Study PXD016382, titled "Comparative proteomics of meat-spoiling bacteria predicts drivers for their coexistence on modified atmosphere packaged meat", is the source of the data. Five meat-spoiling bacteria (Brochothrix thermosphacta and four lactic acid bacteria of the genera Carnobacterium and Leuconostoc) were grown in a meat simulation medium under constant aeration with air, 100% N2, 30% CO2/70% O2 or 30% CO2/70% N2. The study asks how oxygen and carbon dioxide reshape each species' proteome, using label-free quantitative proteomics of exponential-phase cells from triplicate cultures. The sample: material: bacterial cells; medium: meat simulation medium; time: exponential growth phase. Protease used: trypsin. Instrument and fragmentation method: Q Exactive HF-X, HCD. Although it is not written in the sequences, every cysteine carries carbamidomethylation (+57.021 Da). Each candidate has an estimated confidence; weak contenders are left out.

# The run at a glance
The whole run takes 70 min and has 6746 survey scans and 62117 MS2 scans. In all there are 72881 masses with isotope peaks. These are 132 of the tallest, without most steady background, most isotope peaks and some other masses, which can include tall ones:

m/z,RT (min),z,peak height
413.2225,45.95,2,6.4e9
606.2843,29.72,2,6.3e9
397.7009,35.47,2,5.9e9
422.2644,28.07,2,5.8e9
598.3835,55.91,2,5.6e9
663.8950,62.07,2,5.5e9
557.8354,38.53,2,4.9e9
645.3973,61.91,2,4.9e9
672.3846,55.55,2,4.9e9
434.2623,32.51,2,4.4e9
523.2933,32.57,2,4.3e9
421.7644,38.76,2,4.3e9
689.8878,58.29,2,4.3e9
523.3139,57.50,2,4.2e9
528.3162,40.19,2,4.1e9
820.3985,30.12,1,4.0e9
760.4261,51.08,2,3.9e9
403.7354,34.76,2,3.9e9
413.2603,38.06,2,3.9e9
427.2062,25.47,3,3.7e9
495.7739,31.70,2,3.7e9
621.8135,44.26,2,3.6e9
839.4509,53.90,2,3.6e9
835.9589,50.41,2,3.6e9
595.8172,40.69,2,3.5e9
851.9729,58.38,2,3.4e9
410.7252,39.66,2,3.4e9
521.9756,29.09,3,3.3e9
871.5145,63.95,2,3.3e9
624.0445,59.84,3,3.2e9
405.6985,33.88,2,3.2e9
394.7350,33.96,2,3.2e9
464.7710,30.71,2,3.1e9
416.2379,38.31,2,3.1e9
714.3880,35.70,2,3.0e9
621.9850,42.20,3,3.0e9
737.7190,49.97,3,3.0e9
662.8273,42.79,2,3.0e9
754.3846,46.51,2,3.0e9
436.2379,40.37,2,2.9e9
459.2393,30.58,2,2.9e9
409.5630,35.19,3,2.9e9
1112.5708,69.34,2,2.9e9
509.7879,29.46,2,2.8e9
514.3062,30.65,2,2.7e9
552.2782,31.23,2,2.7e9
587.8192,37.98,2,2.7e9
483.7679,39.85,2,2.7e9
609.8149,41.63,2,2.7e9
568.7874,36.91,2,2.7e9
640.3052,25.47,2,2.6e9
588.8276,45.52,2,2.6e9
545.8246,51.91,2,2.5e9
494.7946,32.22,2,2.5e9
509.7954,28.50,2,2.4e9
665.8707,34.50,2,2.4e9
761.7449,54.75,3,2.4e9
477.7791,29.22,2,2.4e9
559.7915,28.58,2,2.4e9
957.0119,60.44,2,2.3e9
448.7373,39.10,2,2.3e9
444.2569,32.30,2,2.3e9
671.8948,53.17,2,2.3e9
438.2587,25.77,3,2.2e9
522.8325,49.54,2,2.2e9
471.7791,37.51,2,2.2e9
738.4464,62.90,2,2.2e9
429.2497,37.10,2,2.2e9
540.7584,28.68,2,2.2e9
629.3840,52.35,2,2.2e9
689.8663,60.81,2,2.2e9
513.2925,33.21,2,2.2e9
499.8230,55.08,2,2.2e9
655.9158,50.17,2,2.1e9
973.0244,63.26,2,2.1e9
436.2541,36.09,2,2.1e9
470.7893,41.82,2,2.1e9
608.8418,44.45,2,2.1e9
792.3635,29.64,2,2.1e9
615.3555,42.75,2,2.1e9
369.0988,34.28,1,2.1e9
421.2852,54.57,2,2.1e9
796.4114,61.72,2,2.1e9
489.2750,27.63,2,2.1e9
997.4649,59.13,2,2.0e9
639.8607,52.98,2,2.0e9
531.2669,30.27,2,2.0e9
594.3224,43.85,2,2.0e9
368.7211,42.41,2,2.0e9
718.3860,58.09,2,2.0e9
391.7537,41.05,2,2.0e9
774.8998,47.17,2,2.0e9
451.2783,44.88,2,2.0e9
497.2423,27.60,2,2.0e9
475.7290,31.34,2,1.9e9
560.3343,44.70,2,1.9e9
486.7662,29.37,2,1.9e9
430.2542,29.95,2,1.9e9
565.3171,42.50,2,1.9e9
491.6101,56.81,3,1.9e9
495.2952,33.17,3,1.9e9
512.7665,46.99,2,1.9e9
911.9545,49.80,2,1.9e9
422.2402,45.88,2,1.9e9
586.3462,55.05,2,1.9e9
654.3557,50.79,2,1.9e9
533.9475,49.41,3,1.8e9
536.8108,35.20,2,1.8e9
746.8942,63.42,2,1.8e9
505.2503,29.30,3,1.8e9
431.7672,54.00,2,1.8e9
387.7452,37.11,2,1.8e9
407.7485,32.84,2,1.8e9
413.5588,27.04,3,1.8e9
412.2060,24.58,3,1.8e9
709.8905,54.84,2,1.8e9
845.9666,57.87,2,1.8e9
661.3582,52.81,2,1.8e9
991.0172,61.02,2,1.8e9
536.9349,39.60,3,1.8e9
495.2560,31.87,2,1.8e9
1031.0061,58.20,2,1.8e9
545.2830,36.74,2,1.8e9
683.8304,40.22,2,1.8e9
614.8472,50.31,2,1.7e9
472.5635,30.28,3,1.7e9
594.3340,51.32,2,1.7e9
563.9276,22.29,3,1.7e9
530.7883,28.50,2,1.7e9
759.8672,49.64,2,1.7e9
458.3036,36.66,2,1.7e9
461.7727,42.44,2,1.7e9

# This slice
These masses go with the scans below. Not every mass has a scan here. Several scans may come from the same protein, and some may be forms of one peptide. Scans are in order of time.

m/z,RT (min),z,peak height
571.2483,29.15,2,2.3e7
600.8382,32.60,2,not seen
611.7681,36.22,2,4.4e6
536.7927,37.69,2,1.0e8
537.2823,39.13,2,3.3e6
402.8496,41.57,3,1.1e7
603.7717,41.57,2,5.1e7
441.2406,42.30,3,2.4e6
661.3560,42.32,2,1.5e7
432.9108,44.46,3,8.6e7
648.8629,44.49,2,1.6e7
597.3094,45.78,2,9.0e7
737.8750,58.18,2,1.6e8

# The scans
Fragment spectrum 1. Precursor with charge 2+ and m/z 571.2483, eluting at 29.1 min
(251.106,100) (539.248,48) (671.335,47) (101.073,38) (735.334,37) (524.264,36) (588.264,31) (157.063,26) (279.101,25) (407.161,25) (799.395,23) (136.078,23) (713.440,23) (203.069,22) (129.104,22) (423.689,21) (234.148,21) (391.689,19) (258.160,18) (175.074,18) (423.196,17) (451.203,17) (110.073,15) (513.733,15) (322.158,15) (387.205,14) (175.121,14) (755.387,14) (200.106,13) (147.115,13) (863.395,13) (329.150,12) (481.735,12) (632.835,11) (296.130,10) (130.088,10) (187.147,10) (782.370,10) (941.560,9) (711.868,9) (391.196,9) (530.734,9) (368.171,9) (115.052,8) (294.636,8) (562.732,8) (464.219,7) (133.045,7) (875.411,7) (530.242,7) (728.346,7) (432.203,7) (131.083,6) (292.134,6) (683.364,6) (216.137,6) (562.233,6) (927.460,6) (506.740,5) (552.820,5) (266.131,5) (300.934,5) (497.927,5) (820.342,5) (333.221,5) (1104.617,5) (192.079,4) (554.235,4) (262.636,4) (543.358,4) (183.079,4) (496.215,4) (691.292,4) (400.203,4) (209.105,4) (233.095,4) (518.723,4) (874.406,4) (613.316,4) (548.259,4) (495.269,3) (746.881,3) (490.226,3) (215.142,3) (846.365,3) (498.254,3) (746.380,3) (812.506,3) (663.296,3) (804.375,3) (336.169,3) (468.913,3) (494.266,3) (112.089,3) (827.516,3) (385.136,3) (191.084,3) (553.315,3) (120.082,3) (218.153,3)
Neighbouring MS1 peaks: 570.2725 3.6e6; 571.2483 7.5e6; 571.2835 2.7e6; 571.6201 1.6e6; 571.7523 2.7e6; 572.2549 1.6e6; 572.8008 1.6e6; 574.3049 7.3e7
Candidates, best first:
1) DYQFHEM(ox)R (0.99)
Source protein: Histidine--tRNA ligase (hisS, A0AAW8RCM8)
Explained peaks: 175.121 y1, 322.158 y2, 451.203 y3, 588.264 y4, 294.636 y4(2+), 735.334 y5, 368.171 y5(2+), 863.395 y6, 432.203 y6(2+), 513.733 y7(2+), 279.101 b2, 407.161 b3, 554.235 b4, 691.292 b5, 820.342 b6, 258.160 y2-64, 387.205 y3-64, 524.264 y4-64, 262.636 y4-64(2+), 671.335 y5-64, 336.169 y5-64(2+), 799.395 y6-64, 846.365 y6-17, 400.203 y6-64(2+), 423.196 y6-18(2+), 423.689 y6-17(2+), 481.735 y7-64(2+), 251.106 a2, 663.296 a5, 539.248 p-64(2+), 562.732 p-17(2+), 101.073 imm. Q, 110.073 imm. H, 112.089 imm. R-17, 120.082 imm. F, 136.078 imm. Y
Probably mixed in: AQEVPEAIRK (2+), giving 147.115 y1, 200.106 b2, 329.150 b3, 713.440 y6, 812.506 y7, 941.560 y8

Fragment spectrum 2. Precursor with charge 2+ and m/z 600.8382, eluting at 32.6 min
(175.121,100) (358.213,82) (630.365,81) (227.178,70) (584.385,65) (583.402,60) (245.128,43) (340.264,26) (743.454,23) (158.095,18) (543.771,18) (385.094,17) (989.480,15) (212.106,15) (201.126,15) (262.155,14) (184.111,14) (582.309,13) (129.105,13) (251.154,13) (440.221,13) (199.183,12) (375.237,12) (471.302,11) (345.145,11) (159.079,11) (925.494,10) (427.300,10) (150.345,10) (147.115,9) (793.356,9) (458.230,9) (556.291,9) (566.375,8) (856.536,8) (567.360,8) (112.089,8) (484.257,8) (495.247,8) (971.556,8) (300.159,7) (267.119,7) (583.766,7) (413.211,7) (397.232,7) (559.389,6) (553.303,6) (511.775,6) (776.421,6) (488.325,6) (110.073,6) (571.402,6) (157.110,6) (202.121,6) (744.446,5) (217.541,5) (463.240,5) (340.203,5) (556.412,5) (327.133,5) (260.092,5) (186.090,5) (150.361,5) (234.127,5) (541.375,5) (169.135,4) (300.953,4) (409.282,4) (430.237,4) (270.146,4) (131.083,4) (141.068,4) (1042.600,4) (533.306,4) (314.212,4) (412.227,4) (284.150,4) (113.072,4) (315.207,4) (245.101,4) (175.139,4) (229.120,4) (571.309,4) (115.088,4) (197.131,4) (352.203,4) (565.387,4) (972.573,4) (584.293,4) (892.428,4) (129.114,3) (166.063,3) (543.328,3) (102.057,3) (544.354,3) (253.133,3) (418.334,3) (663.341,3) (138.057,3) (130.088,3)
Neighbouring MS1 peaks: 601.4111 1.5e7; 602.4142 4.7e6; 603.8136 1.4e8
Candidates, best first:
1) GTADLLPGNSKK (0.90)
Source protein: Histidine--tRNA ligase (hisS, A0AAW8RCM8)
Explained peaks: 147.115 y1, 533.306 y5, 630.365 y6, 743.454 y7, 856.536 y8, 971.556 y9, 1042.600 y10, 159.079 b2, 345.145 b4, 458.230 b5, 571.309 b6, 129.105 y1-18, 130.088 y1-17, 141.068 b2-18, 212.106 b3-18, 327.133 b4-18, 440.221 b5-18, 553.303 b6-18, 131.083 a2, 202.121 a3, 430.237 a5

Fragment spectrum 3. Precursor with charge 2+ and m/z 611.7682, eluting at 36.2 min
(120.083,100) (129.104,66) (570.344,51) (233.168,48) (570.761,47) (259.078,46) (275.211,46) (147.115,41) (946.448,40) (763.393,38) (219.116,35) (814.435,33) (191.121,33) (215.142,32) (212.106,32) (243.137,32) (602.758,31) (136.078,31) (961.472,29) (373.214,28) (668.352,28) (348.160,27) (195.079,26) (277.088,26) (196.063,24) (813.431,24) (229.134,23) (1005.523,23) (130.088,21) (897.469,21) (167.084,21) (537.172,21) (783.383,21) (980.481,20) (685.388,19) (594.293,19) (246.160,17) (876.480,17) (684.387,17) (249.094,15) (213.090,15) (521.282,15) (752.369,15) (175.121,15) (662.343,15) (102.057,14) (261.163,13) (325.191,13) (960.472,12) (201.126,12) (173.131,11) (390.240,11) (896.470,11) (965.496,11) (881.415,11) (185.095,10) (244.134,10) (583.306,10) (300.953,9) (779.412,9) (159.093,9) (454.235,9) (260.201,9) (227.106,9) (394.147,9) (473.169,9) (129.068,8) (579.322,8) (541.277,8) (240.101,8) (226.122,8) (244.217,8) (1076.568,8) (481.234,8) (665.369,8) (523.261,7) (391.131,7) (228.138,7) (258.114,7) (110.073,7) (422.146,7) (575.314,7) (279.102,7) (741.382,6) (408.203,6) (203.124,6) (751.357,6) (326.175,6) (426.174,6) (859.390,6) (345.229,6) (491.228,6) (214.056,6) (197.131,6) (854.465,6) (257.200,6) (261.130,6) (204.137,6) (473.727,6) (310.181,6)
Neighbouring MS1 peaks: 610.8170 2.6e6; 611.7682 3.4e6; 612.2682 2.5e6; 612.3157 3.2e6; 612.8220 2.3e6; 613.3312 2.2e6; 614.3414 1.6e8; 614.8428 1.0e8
Candidates, best first:
1) EM(ox)YDFMDKK (0.99)
Source protein: Histidine--tRNA ligase (hisS, A0AAW8RCM8)
Explained peaks: 147.115 y1, 275.211 y2, 390.240 y3, 521.282 y4, 668.352 y5, 783.383 y6, 946.448 y7, 473.727 y7(2+), 277.088 b2, 129.104 y1-18, 130.088 y1-17, 257.200 y2-18, 373.214 y3-17, 213.090 b2-64, 259.078 b2-18, 422.146 b3-18, 537.172 b4-18, 102.057 a1, 249.094 a2, 602.758 p-18(2+), 394.147 internal DFM, 426.174 internal YDF, 120.083 imm. F, 136.078 imm. Y

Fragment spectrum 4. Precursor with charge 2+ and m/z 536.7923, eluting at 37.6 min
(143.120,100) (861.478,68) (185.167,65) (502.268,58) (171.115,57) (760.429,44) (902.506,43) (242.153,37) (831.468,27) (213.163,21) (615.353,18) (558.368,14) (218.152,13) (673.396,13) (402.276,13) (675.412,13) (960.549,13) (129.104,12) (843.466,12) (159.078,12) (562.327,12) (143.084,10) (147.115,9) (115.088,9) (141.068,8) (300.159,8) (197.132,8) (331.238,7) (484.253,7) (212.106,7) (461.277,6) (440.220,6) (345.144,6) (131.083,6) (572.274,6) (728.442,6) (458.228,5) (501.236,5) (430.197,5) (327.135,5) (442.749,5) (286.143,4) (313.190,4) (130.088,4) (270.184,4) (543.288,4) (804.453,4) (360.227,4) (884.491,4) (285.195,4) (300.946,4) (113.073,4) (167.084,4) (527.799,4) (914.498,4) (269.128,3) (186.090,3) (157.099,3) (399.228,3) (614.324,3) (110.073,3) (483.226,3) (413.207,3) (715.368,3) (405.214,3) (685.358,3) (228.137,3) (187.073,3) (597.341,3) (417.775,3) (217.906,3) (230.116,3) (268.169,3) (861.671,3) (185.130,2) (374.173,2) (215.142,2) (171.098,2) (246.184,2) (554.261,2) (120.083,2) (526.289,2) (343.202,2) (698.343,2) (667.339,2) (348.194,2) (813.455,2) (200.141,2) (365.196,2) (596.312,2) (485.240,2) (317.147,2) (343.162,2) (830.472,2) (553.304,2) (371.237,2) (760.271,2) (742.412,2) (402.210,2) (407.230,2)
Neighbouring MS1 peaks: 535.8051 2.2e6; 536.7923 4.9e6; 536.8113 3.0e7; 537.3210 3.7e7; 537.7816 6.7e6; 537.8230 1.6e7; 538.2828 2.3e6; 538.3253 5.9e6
Relative to scan 2, this peptide measures about 128.09 Da lighter. The peaks in common include that scan's b2, b4, b5 and y1. Shifted by that mass: that scan's y5 to 405.214 (y4 here), y6 to 502.268 (y5 here), y7 to 615.353 (y6 here), y8 to 728.442 (y7 here), y9 to 843.466 (y8 here).
Candidates, best first:
1) GTADLLPGNSK (0.99)
Source protein: Histidine--tRNA ligase (hisS, A0AAW8RCM8)
Explained peaks: 147.115 y1, 348.194 y3, 405.214 y4, 502.268 y5, 615.353 y6, 728.442 y7, 843.466 y8, 914.498 y9, 159.078 b2, 230.116 b3, 345.144 b4, 458.228 b5, 129.104 y1-18, 130.088 y1-17, 484.253 y5-18, 485.240 y5-17, 597.341 y6-18, 141.068 b2-18, 212.106 b3-18, 327.135 b4-18, 440.220 b5-18, 553.304 b6-18, 131.083 a2, 317.147 a4
Probably mixed in: GIAASDGVAIAK (2+), giving 171.115 b2, 218.152 y2, 242.153 b3, 313.190 b4, 331.238 y3, 402.276 y4, 558.368 y6, 572.274 b7, 673.396 y7, 760.429 y8, 831.468 y9, 902.506 y10

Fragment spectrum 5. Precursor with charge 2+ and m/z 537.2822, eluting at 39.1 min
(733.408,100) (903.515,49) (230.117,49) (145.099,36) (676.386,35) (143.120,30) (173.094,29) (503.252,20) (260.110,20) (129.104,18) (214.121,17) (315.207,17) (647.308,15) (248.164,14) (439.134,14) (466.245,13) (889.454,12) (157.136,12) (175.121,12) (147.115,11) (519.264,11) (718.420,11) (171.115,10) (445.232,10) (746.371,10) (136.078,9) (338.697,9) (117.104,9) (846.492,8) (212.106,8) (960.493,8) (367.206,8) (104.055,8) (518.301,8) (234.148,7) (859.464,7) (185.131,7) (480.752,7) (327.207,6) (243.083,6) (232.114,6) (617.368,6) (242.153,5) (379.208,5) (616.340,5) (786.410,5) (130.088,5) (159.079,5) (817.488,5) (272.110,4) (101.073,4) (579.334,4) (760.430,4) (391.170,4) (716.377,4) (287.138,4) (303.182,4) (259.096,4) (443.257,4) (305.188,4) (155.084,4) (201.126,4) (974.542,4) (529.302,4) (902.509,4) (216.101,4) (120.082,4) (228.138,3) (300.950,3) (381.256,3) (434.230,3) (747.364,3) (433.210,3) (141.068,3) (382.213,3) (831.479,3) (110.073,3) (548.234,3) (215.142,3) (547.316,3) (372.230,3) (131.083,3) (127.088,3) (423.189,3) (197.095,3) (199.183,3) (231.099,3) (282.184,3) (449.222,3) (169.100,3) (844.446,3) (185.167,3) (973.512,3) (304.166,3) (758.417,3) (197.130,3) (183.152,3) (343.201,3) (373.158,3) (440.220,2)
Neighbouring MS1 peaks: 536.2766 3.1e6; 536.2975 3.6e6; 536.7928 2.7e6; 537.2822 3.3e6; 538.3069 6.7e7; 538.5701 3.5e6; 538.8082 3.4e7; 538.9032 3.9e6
Relative to scan 4, this peptide measures about 0.98 Da heavier. The peaks in common include that scan's b2, b3 and y1. Moved by the same mass: scan 4's y5 to 503.252, y6 to 616.340, y8 to 844.446.
Candidates, best first:
1) GTADLLPGN(deam)SK (0.55)
Source protein: Histidine--tRNA ligase (hisS, A0AAW8RCM8), if the peptide is right
Explained peaks: 147.115 y1, 234.148 y2, 503.252 y5, 616.340 y6, 844.446 y8, 159.079 b2, 230.117 b3, 129.104 y1-18, 130.088 y1-17, 141.068 b2-18, 212.106 b3-18, 440.220 b5-18, 131.083 a2

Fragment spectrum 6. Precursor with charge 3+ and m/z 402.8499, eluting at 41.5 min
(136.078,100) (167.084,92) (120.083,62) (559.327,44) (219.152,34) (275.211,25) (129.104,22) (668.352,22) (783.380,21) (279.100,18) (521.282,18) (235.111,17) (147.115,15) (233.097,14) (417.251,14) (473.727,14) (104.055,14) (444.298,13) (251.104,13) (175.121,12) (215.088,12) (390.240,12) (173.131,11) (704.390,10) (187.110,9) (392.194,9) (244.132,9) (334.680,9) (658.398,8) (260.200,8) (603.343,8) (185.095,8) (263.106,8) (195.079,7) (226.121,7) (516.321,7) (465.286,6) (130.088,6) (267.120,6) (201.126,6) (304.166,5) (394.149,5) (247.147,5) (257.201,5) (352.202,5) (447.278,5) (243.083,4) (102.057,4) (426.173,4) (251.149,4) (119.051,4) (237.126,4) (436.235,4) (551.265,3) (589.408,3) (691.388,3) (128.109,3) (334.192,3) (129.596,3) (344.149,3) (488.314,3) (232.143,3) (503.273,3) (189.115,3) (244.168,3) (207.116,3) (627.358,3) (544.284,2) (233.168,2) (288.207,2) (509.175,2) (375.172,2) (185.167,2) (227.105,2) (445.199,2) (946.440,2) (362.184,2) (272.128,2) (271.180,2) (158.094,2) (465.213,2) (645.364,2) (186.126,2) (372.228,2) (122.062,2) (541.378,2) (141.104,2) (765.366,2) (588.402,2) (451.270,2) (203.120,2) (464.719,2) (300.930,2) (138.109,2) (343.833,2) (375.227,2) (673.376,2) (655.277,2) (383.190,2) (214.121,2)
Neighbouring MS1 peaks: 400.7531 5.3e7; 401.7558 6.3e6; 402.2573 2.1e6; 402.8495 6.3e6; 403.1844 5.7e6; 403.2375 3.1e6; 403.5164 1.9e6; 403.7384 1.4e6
Against scan 3, this peptide measures about 15.99 Da lighter. Recurring here: scan 3's y1, y2, y3, y4, y5, y6, y7 and y7(2+).
Candidates, best first:
1) EMYDFMDKK (0.99)
Source protein: Histidine--tRNA ligase (hisS, A0AAW8RCM8)
Explained peaks: 147.115 y1, 275.211 y2, 138.109 y2(2+), 390.240 y3, 521.282 y4, 668.352 y5, 334.680 y5(2+), 783.380 y6, 392.194 y6(2+), 946.440 y7, 473.727 y7(2+), 129.104 y1-18, 130.088 y1-17, 257.201 y2-18, 129.596 y2-17(2+), 372.228 y3-18, 187.110 y3-17(2+), 503.273 y4-18, 765.366 y6-18, 383.190 y6-18(2+), 464.719 y7-18(2+), 465.213 y7-17(2+), 243.083 b2-18, 102.057 a1, 233.097 a2, 235.111 internal DF-28, 244.132 internal DK, 251.104 internal YD-28, 263.106 internal DF, 279.100 internal YD, 375.172 internal MDK, 394.149 internal DFM, 426.173 internal YDF, 509.175 internal DFMD, 104.055 imm. M, 120.083 imm. F, 136.078 imm. Y
Probably mixed in: LHTLPEVIER (3+), giving 175.121 y1, 304.166 y2, 352.202 b3, 417.251 y3, 465.286 b4, 516.321 y4, 645.364 y5, 691.388 b6

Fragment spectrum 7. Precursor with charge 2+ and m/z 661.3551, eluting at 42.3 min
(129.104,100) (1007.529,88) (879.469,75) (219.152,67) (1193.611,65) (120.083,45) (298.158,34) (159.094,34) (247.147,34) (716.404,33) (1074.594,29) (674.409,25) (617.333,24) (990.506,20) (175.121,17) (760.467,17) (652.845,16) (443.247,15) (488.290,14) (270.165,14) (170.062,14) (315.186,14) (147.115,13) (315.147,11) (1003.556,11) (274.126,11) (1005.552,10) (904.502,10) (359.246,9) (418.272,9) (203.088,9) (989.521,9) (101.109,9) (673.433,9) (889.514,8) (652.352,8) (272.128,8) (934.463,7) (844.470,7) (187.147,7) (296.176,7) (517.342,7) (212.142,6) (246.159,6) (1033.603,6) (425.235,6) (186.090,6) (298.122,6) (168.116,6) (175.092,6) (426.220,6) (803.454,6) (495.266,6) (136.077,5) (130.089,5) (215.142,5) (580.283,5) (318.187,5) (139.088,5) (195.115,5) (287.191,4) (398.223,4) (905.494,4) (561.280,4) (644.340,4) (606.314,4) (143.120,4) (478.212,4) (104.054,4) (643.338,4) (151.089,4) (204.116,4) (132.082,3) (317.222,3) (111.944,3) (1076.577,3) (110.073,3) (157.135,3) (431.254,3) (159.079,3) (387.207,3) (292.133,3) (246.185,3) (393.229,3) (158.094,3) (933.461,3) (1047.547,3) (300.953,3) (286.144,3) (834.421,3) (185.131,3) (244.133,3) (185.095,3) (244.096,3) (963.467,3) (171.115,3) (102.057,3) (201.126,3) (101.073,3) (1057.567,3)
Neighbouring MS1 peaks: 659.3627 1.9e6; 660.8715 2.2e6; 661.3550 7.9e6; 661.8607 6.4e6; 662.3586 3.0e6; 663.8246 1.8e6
Candidates, best first:
1) KWQYVEEIAR (0.99)
Source protein: Histidine--tRNA ligase (hisS, A0AAW8RCM8)
Explained peaks: 175.121 y1, 246.159 y2, 359.246 y3, 488.290 y4, 617.333 y5, 716.404 y6, 879.469 y7, 1007.529 y8, 1193.611 y9, 315.186 b2, 443.247 b3, 606.314 b4, 834.421 b6, 963.467 b7, 158.094 y1-17, 989.521 y8-18, 990.506 y8-17, 495.266 y8-18(2+), 298.158 b2-17, 425.235 b3-18, 426.220 b3-17, 101.109 a1, 287.191 a2, 652.352 p-18(2+), 652.845 p-17(2+), 157.135 internal IA-28, 185.131 internal IA, 292.133 internal QY, 315.147 internal WQ, 478.212 internal WQY, 101.073 imm. Q, 102.057 imm. E, 136.077 imm. Y, 159.094 imm. W
Probably mixed in: FVANESGVVTAVK (2+), giving 147.115 y1, 246.185 y2, 247.147 b2, 317.222 y3, 318.187 b3, 418.272 y4, 517.342 y5, 673.433 y7, 760.467 y8, 889.514 y9, 1003.556 y10, 1074.594 y11

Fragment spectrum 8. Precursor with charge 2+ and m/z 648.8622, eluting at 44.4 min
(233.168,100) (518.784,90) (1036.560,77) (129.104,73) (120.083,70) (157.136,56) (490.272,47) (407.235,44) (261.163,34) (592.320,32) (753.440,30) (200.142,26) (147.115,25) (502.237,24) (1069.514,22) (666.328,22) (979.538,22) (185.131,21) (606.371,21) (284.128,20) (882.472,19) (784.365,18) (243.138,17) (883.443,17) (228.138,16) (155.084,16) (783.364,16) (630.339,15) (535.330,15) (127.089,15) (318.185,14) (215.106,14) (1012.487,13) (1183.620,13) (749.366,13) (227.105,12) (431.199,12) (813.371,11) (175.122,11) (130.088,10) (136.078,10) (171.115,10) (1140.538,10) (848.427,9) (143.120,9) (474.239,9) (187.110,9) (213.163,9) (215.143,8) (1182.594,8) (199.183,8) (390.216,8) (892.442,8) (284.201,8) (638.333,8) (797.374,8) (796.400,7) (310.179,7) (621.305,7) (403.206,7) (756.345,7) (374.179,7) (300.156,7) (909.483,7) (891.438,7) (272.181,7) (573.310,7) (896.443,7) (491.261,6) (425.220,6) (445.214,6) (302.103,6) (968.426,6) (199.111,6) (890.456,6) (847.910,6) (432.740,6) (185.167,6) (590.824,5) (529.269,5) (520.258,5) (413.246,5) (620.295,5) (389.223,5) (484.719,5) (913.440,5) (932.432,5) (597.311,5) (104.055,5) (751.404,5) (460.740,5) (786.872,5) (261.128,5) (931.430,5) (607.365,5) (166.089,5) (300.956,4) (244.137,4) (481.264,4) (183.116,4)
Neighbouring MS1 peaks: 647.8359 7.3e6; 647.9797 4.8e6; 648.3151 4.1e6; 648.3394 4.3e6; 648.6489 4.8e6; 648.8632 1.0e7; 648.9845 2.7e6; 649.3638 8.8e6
Candidates, best first:
1) LFGPEFAKPYK (0.99)
Source protein: Histidine--tRNA ligase (hisS, A0AAW8RCM8)
Explained peaks: 147.115 y1, 310.179 y2, 407.235 y3, 535.330 y4, 606.371 y5, 753.440 y6, 979.538 y8, 490.272 y8(2+), 1036.560 y9, 518.784 y9(2+), 1183.620 y10, 592.320 y10(2+), 261.163 b2, 318.185 b3, 129.104 y1-18, 130.088 y1-17, 389.223 y3-18, 432.740 y7-18(2+), 481.264 y8-18(2+), 233.168 a2, 127.089 internal GP-28, 155.084 internal GP, 199.111 internal PE-28, 200.142 internal AK, 227.105 internal PE, 261.128 internal PY, 284.128 internal GPE, 374.179 internal PEF, 431.199 internal FGPE, 445.214 internal PEFA, 573.310 internal PEFAK, 120.083 imm. F, 136.078 imm. Y
Probably mixed in: DGEVVMFENTR (2+), giving 175.122 y1, 302.103 b3, 390.216 y3, 666.328 y5, 797.374 y6, 896.443 y7

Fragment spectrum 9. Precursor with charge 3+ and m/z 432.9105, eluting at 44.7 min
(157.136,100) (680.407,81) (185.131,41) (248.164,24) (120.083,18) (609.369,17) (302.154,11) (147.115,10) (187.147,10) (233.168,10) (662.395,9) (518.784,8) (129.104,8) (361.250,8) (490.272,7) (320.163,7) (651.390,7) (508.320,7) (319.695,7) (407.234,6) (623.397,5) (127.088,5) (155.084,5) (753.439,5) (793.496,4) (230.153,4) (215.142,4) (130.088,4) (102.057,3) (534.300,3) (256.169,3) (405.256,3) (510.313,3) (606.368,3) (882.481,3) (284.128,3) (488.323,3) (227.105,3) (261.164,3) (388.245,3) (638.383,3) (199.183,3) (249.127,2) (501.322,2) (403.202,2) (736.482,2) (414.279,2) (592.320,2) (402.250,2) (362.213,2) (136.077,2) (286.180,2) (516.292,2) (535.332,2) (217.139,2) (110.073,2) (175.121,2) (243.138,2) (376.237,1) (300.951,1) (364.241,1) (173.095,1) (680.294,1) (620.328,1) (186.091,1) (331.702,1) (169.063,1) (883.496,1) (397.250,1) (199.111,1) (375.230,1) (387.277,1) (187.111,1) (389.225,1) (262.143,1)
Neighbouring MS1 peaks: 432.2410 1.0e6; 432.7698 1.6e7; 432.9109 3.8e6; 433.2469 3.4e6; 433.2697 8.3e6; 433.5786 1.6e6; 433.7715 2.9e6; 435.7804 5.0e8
Same neutral mass as scan 8, in a different charge state and at about the same time. Shared peaks include scan 8's y1, y3, y4, y5, y6, y8(2+), y9(2+) and y10(2+).
Candidates, best first:
1) LFGPEFAKPYK (0.99)
Source protein: Histidine--tRNA ligase (hisS, A0AAW8RCM8)
Explained peaks: 147.115 y1, 407.234 y3, 535.332 y4, 606.368 y5, 753.439 y6, 882.481 y7, 490.272 y8(2+), 518.784 y9(2+), 592.320 y10(2+), 261.164 b2, 129.104 y1-18, 130.088 y1-17, 389.225 y3-18, 233.168 a2, 102.057 imm. E, 120.083 imm. F, 136.077 imm. Y
Probably mixed in: ALATFITK (2+), giving 185.131 b2, 248.164 y2, 256.169 b3, 361.250 y3, 508.320 y4, 609.369 y5, 680.407 y6, 793.496 y7

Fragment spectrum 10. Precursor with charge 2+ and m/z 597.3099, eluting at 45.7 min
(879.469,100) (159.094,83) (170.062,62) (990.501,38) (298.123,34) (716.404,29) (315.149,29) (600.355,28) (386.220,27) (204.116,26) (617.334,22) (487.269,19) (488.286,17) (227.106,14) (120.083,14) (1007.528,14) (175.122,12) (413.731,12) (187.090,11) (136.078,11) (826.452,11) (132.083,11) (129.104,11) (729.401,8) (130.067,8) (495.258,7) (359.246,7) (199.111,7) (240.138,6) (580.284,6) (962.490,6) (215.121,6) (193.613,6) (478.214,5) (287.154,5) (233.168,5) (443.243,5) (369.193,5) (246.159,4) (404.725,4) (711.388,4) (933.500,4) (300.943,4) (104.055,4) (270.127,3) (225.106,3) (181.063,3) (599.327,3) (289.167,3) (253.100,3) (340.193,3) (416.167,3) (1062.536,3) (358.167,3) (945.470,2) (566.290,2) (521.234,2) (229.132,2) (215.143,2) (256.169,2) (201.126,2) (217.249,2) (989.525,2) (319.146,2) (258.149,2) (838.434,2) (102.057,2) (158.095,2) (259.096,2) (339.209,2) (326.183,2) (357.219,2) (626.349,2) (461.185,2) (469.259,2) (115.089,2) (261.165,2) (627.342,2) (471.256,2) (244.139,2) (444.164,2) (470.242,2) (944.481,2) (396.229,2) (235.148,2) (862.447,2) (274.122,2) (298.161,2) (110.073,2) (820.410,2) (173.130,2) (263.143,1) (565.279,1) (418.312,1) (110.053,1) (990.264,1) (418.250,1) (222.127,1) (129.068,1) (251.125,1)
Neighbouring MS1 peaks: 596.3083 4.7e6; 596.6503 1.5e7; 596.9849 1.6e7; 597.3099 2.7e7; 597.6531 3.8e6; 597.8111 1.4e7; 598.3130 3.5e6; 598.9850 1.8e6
Relative to scan 7, the neutral mass is about 128.09 Da lighter. Shared peaks include that scan's y1, y2, y3, y4, y5, y6, y7 and y8. Shifted by that mass: scan 7's b3 to 315.149 (b2 here), b4 to 478.214 (b3 here).
Candidates, best first:
1) WQYVEEIAR (0.99)
Source protein: Histidine--tRNA ligase (hisS, A0AAW8RCM8)
Explained peaks: 175.122 y1, 246.159 y2, 359.246 y3, 488.286 y4, 617.334 y5, 716.404 y6, 879.469 y7, 1007.528 y8, 315.149 b2, 478.214 b3, 158.095 y1-17, 229.132 y2-17, 599.327 y5-18, 862.447 y7-17, 989.525 y8-18, 990.501 y8-17, 495.258 y8-18(2+), 298.123 b2-17, 461.185 b3-17, 287.154 a2, 235.148 internal YV-28, 259.096 internal EE, 263.143 internal YV, 358.167 internal VEE, 521.234 internal YVEE, 102.057 imm. E, 136.078 imm. Y, 159.094 imm. W
Probably mixed in: EKVGVMFGNPEITPGGR (3+), giving 258.149 b2, 289.167 y3, 357.219 b3, 386.220 y4, 487.269 y5, 600.355 y6, 729.401 y7, 826.452 y8, 962.490 b9

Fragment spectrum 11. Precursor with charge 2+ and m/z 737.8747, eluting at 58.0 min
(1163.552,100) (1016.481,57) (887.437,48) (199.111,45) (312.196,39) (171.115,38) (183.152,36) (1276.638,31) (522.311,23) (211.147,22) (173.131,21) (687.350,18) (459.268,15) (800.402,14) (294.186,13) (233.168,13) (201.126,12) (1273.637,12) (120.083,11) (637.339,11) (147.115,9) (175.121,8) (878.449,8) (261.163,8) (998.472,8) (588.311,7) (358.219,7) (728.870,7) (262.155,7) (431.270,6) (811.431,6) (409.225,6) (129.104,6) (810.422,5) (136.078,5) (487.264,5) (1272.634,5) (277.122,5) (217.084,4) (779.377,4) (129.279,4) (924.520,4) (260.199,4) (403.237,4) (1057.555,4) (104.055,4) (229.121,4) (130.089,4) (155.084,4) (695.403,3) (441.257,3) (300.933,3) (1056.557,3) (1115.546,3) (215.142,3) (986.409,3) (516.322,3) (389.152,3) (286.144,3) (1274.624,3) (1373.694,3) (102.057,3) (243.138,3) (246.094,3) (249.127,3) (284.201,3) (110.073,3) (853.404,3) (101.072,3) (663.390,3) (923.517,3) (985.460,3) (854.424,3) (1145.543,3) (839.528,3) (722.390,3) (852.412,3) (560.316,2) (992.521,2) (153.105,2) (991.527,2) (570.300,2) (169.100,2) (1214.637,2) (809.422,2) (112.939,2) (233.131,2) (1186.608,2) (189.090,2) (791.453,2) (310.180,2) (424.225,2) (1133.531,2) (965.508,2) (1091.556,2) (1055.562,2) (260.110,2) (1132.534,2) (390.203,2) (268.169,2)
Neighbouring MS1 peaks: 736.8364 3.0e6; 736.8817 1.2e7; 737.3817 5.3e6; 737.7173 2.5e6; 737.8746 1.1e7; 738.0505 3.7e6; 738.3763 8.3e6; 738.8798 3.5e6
Candidates, best first:
1) TPIFESYDLFSR (0.99)
Source protein: Histidine--tRNA ligase (hisS, A0AAW8RCM8)
Explained peaks: 175.121 y1, 262.155 y2, 409.225 y3, 522.311 y4, 637.339 y5, 800.402 y6, 887.437 y7, 1016.481 y8, 1163.552 y9, 1276.638 y10, 1373.694 y11, 687.350 y11(2+), 199.111 b2, 312.196 b3, 459.268 b4, 588.311 b5, 998.472 y8-18, 1145.543 y9-18, 294.186 b3-18, 441.257 b4-18, 570.300 b5-18, 171.115 a2, 284.201 a3, 431.270 a4, 560.316 a5, 728.870 p-18(2+), 183.152 internal PI-28, 189.090 internal ES-28, 201.126 internal DL-28, 211.147 internal PI, 217.084 internal ES, 229.121 internal DL, 233.168 internal IF-28, 249.127 internal FE-28, 261.163 internal IF, 277.122 internal FE, 358.219 internal PIF, 487.264 internal PIFE, 102.057 imm. E, 120.083 imm. F, 136.078 imm. Y

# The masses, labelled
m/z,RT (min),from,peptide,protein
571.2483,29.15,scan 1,DYQFHEM(ox)R,hisS
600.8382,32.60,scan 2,GTADLLPGNSKK,hisS
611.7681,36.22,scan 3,EM(ox)YDFMDKK,hisS
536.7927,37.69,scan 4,GTADLLPGNSK,hisS
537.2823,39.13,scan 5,GTADLLPGN(deam)SK (uncertain),"hisS, if the peptide is right"
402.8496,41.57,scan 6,EMYDFMDKK,hisS
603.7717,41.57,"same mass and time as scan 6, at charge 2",EMYDFMDKK,hisS
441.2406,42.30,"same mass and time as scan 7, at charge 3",KWQYVEEIAR,hisS
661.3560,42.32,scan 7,KWQYVEEIAR,hisS
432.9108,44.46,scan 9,LFGPEFAKPYK,hisS
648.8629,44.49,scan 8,LFGPEFAKPYK,hisS
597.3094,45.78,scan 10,WQYVEEIAR,hisS
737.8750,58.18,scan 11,TPIFESYDLFSR,hisS

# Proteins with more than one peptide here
- Scans 1, 2, 3, 4, 6, 7, 8, 9, 10 and 11: 8 peptides of Histidine--tRNA ligase (hisS, A0AAW8RCM8). These scans cover residues 8-28, 33-52, 64-72 and 95-105 of its 440 residues. Scan 5 may belong here too.